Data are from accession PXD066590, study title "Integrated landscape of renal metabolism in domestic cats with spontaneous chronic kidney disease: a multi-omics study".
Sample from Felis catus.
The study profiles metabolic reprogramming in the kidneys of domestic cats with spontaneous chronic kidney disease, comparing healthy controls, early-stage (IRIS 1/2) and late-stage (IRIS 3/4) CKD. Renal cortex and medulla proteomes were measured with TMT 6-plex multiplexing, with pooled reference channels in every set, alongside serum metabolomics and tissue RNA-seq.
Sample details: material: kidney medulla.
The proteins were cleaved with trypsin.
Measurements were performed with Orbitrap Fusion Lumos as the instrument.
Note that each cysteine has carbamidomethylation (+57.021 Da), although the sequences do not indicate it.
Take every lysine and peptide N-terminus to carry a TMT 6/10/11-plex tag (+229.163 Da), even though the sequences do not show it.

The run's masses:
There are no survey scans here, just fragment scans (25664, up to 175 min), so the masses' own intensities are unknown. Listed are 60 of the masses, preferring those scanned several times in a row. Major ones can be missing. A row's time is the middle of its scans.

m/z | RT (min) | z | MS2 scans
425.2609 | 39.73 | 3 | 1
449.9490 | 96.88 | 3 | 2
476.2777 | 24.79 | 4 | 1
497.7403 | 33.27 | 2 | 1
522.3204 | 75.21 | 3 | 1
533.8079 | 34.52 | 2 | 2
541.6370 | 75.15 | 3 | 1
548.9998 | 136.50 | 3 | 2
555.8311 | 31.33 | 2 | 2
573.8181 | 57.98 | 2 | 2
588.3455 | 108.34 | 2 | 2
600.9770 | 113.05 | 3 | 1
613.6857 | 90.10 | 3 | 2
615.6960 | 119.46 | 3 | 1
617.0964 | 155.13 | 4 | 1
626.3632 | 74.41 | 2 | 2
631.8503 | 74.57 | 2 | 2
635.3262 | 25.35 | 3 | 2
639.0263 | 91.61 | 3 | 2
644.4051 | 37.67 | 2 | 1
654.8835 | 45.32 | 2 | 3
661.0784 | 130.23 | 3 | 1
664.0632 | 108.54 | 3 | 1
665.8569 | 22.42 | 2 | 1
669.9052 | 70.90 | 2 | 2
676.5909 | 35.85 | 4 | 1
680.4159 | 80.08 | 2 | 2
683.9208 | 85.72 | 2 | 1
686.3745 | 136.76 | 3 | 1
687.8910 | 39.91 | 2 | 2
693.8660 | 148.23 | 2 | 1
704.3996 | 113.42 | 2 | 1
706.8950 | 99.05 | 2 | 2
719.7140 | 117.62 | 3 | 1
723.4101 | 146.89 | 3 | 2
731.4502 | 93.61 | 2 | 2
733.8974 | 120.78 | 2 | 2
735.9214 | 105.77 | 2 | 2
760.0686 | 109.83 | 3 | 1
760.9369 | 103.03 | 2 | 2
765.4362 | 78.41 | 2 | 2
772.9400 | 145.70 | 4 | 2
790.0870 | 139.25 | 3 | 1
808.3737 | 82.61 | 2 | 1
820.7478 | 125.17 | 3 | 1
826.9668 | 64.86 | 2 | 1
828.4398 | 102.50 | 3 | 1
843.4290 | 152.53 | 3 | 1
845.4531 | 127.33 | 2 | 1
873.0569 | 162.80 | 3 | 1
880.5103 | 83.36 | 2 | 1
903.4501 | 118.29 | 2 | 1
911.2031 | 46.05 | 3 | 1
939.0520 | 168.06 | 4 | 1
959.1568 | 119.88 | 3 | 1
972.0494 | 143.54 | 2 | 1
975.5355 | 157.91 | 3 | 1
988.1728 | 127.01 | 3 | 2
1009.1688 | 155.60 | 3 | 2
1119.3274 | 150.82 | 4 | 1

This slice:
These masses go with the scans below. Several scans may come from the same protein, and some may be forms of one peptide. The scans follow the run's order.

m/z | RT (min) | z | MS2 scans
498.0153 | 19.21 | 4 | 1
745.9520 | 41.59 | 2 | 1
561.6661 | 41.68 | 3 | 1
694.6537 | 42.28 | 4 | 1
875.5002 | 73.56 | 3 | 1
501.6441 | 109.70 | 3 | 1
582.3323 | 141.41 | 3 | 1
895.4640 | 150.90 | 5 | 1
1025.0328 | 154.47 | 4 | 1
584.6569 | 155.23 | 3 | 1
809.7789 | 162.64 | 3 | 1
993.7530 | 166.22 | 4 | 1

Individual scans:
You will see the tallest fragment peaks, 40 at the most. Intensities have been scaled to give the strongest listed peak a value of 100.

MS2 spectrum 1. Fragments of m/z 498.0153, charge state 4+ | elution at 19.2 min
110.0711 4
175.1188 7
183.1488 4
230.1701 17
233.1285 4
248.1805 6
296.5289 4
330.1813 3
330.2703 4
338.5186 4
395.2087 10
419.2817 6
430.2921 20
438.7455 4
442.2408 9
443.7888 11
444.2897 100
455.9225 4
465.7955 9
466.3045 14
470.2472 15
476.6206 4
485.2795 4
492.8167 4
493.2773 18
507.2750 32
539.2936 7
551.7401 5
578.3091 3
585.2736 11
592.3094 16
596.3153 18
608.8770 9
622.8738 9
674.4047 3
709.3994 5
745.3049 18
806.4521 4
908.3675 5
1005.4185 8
Annotation:
y1 +R	175.1188
y4 +GTH	470.2472
y5 +D	585.2736
y6 +C	745.3049
y7 +Y	908.3675
y8 +P	1005.4185
y9++ +P	551.7401
b4++	444.2897
b5++ +P	492.8167
b7++ +PY	622.8738
imm(H)	110.0711
cleaved tag	230.1701
Plausible peptides:
#1 ATQKPPYCDGTHR (prob. 99%)

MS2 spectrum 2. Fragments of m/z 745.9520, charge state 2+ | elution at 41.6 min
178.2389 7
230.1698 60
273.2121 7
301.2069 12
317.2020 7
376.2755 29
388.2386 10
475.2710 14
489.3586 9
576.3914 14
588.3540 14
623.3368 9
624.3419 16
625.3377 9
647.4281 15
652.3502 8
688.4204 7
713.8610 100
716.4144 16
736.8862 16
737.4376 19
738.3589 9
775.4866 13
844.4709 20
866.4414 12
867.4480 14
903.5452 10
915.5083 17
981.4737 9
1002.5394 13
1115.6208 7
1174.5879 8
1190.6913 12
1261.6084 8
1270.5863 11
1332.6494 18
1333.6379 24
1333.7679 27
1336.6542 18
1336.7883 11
Annotation:
y1 +K	376.2755
y2 +L	489.3586
y3 +S	576.3914
y4 +A	647.4281
y5 +Q	775.4866
y6 +Q	903.5452
y9 +SSL	1190.6913
b1 +A	301.2069
b2 +S	388.2386
b3 +S	475.2710
b4 +L	588.3540
b5 +Q	716.4144
b6 +Q	844.4709
b7 +A	915.5083
b8 +S	1002.5394
b9 +L	1115.6208
a1	273.2121
a5	688.4204
precursor-NH3++	737.4376
cleaved tag	230.1698
Plausible peptides:
#1 ASSLQQASLK (prob. 99%)

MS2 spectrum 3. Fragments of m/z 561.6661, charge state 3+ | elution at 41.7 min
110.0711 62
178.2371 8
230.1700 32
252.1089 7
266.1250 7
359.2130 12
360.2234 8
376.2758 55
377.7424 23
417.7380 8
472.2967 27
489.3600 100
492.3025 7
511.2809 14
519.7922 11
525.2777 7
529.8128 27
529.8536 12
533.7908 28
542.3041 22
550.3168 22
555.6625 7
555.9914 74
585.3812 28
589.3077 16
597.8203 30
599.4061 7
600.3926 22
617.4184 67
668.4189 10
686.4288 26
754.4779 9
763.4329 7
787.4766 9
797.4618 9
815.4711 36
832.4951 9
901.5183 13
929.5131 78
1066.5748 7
Annotation:
y1 +K	376.2758
y2 +L	489.3600
y3 +Q	617.4184
y4 +H	754.4779
y4++	377.7424
b1 +E	359.2130
b2 +L	472.2967
b3 +L	585.3812
b4 +T	686.4288
b5 +E	815.4711
b6 +N	929.5131
b7 +H	1066.5748
b7++	533.7908
b8++ +Q	597.8203
y3-H2O	599.4061
y3-NH3	600.3926
b4-H2O	668.4189
b5-H2O	797.4618
b7-NH3++	525.2777
b8-NH3++	589.3077
a5	787.4766
a6	901.5183
precursor-H2O+++	555.6625
precursor-NH3+++	555.9914
internal NH	252.1089
internal HQ	266.1250
imm(H)	110.0711
cleaved tag	230.1700
Plausible peptides:
#1 ELLTENHQLK (prob. 99%)

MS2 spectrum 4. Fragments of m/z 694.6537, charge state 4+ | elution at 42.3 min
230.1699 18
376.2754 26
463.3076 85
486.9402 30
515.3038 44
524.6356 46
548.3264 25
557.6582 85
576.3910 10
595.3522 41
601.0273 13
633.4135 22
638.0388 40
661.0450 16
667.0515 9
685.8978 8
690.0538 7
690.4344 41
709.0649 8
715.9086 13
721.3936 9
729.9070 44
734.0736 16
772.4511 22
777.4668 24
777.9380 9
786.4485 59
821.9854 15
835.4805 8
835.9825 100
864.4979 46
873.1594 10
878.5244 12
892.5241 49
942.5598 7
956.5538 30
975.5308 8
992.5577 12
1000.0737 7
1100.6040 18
Annotation:
y1 +K	376.2754
y2 +S	463.3076
y3 +L	576.3910
y4 +G	633.4135
y5 +G	690.4344
y6 +S	777.4668
y7 +S	864.4979
y8 +Q	992.5577
b9++	729.9070
b9+++	486.9402
b10++ +I	786.4485
b10+++	524.6356
b11++ +V	835.9825
b11+++	557.6582
b12++ +I	892.5241
b12+++	595.3522
b13++ +Q	956.5538
b13+++	638.0388
b14++ +S	1000.0737
b14+++	667.0515
b17++ +SGG	1100.6040
b17+++	734.0736
y8-NH3	975.5308
b9-NH3++	721.3936
b10-NH3++	777.9380
cleaved tag	230.1699
Plausible peptides:
#1 DKGTGREQQIVIQSSGGLSK (prob. 99%)

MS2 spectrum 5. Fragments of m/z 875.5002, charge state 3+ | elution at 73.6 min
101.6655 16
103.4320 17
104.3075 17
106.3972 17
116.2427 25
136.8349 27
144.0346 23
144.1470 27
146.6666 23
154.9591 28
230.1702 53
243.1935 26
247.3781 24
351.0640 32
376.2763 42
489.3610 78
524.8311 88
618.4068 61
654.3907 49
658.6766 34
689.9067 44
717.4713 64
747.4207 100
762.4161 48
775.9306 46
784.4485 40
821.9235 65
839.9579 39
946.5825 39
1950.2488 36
Annotation:
y1 +K	376.2763
y2 +I	489.3610
y3 +E	618.4068
y4 +V	717.4713
y6 +TQ	946.5825
b5++	524.8311
b8++ +STA	654.3907
b9++ +A	689.9067
b10++ +D	747.4207
b11++ +G	775.9306
b12++ +Q	839.9579
cleaved tag	230.1702
Plausible peptides:
#1 KSQVFSTAADGQTQVEIK (prob. 99%)

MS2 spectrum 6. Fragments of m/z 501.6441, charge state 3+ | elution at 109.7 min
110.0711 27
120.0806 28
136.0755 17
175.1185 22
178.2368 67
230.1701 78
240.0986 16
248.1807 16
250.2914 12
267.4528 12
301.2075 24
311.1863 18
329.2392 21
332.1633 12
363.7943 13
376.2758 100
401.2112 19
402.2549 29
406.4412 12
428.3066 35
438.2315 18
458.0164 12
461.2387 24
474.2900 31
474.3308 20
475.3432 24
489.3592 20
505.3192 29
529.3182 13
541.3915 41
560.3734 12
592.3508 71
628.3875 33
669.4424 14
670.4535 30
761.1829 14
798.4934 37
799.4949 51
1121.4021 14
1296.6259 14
Annotation:
y1 +K	376.2758
y2 +E	505.3192
y3 +S	592.3508
b1 +V	329.2392
b2 +V	428.3066
b3 +L	541.3915
b5 +QE	798.4934
cleaved tag	230.1701
Plausible peptides:
#1 VVLQELSEK (prob. 99%)

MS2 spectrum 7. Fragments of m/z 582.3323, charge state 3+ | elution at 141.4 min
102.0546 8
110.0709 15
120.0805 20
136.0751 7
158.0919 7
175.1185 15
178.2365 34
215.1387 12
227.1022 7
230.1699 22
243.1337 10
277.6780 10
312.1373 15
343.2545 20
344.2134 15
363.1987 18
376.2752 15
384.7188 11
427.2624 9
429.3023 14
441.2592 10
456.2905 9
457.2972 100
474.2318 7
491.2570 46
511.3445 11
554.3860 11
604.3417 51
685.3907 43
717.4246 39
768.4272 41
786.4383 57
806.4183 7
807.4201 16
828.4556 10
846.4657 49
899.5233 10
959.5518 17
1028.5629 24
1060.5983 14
Annotation:
y1 +R	175.1185
y3 +ST	363.1987
y4 +Q	491.2570
y5 +L	604.3417
y6 +L	717.4246
y7 +E	846.4657
y8 +L	959.5518
y9 +T	1060.5983
b1 +N	344.2134
b2 +I	457.2972
b4 +PM	685.3907
b5 +T	786.4383
b6 +L	899.5233
b7 +E	1028.5629
y1-NH3	158.0919
y4-NH3	474.2318
y7-H2O	828.4556
b5-H2O	768.4272
a2	429.3023
internal TL	215.1387
internal LE	243.1337
imm(E)	102.0546
cleaved tag	230.1699
Plausible peptides:
#1 NIPMTLELLQSTR (prob. 99%)

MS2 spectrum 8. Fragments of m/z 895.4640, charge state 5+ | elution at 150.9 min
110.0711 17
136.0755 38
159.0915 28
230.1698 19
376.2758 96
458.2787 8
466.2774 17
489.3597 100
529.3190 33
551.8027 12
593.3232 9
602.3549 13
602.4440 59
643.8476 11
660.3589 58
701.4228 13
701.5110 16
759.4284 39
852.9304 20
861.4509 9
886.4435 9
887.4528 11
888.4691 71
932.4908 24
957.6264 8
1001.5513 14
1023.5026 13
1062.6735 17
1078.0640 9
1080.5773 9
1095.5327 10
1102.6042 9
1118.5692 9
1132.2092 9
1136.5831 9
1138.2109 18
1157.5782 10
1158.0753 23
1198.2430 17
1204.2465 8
Annotation:
y1 +K	376.2758
y2 +L	489.3597
y3 +L	602.4440
y4 +V	701.5110
y7 +PTY	1062.6735
y16++	1080.5773
b2 +EV	458.2787
b3 +A	529.3190
b4 +M	660.3589
b5 +V	759.4284
b6 +E	888.4691
b7 +L	1001.5513
b8 +T	1102.6042
b18++	1157.5782
imm(H)	110.0711
imm(Y)	136.0755
imm(W)	159.0915
cleaved tag	230.1698
b18++ isotope	1158.0753
Plausible peptides:
#1 EVAMVELTTTNLEWLHGCPPPYHTFEEPTYVLLK (prob. 90%)
Likely interfering peptide: GAMLVCAWAEEGADALGPDGQLLHSDAFPPPR (4+), giving y4 466.2774, b4 602.3549, b5 701.4228, b6 861.4509, y8 886.4435, b7 932.4908, y9 1023.5026, b8 1118.5692, y10 1136.5831

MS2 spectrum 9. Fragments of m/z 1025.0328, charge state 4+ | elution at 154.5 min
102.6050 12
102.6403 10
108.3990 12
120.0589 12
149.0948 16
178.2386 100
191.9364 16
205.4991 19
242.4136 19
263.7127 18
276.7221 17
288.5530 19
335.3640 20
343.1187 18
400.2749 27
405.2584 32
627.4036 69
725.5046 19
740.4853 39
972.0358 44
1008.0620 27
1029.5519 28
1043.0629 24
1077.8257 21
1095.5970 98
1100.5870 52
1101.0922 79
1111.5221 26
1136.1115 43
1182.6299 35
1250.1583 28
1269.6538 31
Annotation:
y9	1095.5970
y10 +S	1182.6299
y11 +S	1269.6538
b2 +VA	400.2749
b5 +AGV	627.4036
b6 +L	740.4853
b8 +CE	1029.5519
b14++	972.0358
b16++ +AA	1043.0629
b17++ +D	1100.5870
b18++ +A	1136.1115
b20++ +ID	1250.1583
b17++ isotope	1101.0922
Plausible peptides:
#1 VAAGVLCELAQDKEAADAIDAEGASSPLMELLHSR selected as M+1 (prob. 90%)

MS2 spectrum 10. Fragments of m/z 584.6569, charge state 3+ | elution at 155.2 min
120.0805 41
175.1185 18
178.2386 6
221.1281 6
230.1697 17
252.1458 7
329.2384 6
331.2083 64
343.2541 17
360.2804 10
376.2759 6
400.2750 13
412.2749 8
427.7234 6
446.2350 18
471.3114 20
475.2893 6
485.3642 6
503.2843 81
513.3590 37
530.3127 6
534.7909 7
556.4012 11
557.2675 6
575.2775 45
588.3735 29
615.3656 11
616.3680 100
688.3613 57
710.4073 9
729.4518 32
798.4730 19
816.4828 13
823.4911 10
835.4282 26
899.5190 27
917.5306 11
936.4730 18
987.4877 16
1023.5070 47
Annotation:
y1 +R	175.1185
y3 +GV	331.2083
y4 +D	446.2350
y5 +E	575.2775
y6 +L	688.3613
y7 +F	835.4282
y8 +T	936.4730
y9 +S	1023.5070
b1 +L	343.2541
b2 +C	503.2843
b3 +L	616.3680
b4 +I	729.4518
b5 +S	816.4828
b6 +T	917.5306
y5-H2O	557.2675
b5-H2O	798.4730
b6-H2O	899.5190
a2	475.2893
a3	588.3735
imm(F)	120.0805
cleaved tag	230.1697
Plausible peptides:
#1 LCLISTFLEDGVR (prob. 99%)

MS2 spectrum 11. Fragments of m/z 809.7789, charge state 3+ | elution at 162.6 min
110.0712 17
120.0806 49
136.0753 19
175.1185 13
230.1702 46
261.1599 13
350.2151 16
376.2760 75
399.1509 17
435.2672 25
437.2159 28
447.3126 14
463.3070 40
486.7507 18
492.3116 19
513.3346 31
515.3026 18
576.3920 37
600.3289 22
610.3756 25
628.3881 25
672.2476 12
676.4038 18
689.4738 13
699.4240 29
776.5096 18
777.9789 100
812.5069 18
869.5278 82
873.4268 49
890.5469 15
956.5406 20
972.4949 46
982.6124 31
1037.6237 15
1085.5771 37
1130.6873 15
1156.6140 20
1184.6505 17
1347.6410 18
Annotation:
y1 +K	376.2760
y2 +S	463.3070
y3 +L	576.3920
y4 +L	689.4738
y5 +S	776.5096
y6 +N	890.5469
y7 +F	1037.6237
b4	600.3289
b7 +SEG	873.4268
b8 +V	972.4949
b9 +L	1085.5771
b10 +A	1156.6140
imm(F)	120.0806
cleaved tag	230.1702
Plausible peptides:
#1 NNAASEGVLASFFNSLLSK (prob. 99%)

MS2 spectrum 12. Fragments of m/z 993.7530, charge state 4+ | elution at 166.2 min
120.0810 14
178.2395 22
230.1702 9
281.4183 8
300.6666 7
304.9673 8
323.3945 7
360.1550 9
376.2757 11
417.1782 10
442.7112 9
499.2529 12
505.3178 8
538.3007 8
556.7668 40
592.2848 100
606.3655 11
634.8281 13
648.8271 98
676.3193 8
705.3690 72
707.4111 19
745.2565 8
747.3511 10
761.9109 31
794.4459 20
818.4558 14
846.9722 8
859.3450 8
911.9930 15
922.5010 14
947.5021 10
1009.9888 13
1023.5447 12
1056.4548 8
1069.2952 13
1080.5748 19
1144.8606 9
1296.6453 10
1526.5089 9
Annotation:
y1 +K	376.2757
y2 +E	505.3178
y3 +T	606.3655
y4 +T	707.4111
y5 +S	794.4459
y6 +Q	922.5010
y7 +T	1023.5447
y8 +G	1080.5748
b4	676.3193
b5 +A	747.3511
b6++ +H	442.7112
b7++ +L	499.2529
b8++ +D	556.7668
b9++ +A	592.2848
b10 +I	1296.6453
b10++	648.8271
b11++ +L	705.3690
b12++ +I	761.9109
b13++ +L	818.4558
internal PFD	360.1550
internal GPFD	417.1782
imm(F)	120.0810
cleaved tag	230.1702
Plausible peptides:
#1 AMEDAHLDAILILGEAFASEGPFDFGTQSTTEK selected as M+2 (prob. 99%)

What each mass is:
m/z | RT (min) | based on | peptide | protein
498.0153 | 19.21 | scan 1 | ATQKPPYCDGTHR | MLLT6, PHD finger containing (A0ABI7YNF9)
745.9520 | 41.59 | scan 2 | ASSLQQASLK | HSPA9
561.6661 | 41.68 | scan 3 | ELLTENHQLK | OPTN
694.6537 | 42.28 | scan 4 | DKGTGREQQIVIQSSGGLSK | HSPA9
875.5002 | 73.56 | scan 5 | KSQVFSTAADGQTQVEIK | HSPA9
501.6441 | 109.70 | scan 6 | VVLQELSEK | OPTN
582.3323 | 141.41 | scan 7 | NIPMTLELLQSTR | TCEA1
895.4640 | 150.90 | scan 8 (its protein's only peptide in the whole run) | EVAMVELTTTNLEWLHGCPPPYHTFEEPTYVLLK | MT-CO1 (rests on one peptide)
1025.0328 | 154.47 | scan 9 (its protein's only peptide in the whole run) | VAAGVLCELAQDKEAADAIDAEGASSPLMELLHSR selected as M+1 | JUP (rests on one peptide)
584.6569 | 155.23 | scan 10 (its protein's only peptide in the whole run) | LCLISTFLEDGVR | SURF4 (rests on one peptide)
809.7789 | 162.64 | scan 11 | NNAASEGVLASFFNSLLSK | DYNC1LI2
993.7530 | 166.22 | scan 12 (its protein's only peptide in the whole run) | AMEDAHLDAILILGEAFASEGPFDFGTQSTTEK selected as M+2 | COQ8A (rests on one peptide)

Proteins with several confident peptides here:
- Scans 2, 4 and 5: 3 peptides of Stress-70 protein, mitochondrial (HSPA9, A0ABI7Z9Y6). These scans cover residues 468-485, 536-555 and 637-646 of its 679 residues.
- Scans 3 and 6: 2 peptides of Optineurin (OPTN, A0ABI7XJT6). These scans cover residues 46-55 and 415-423 of its 587 residues.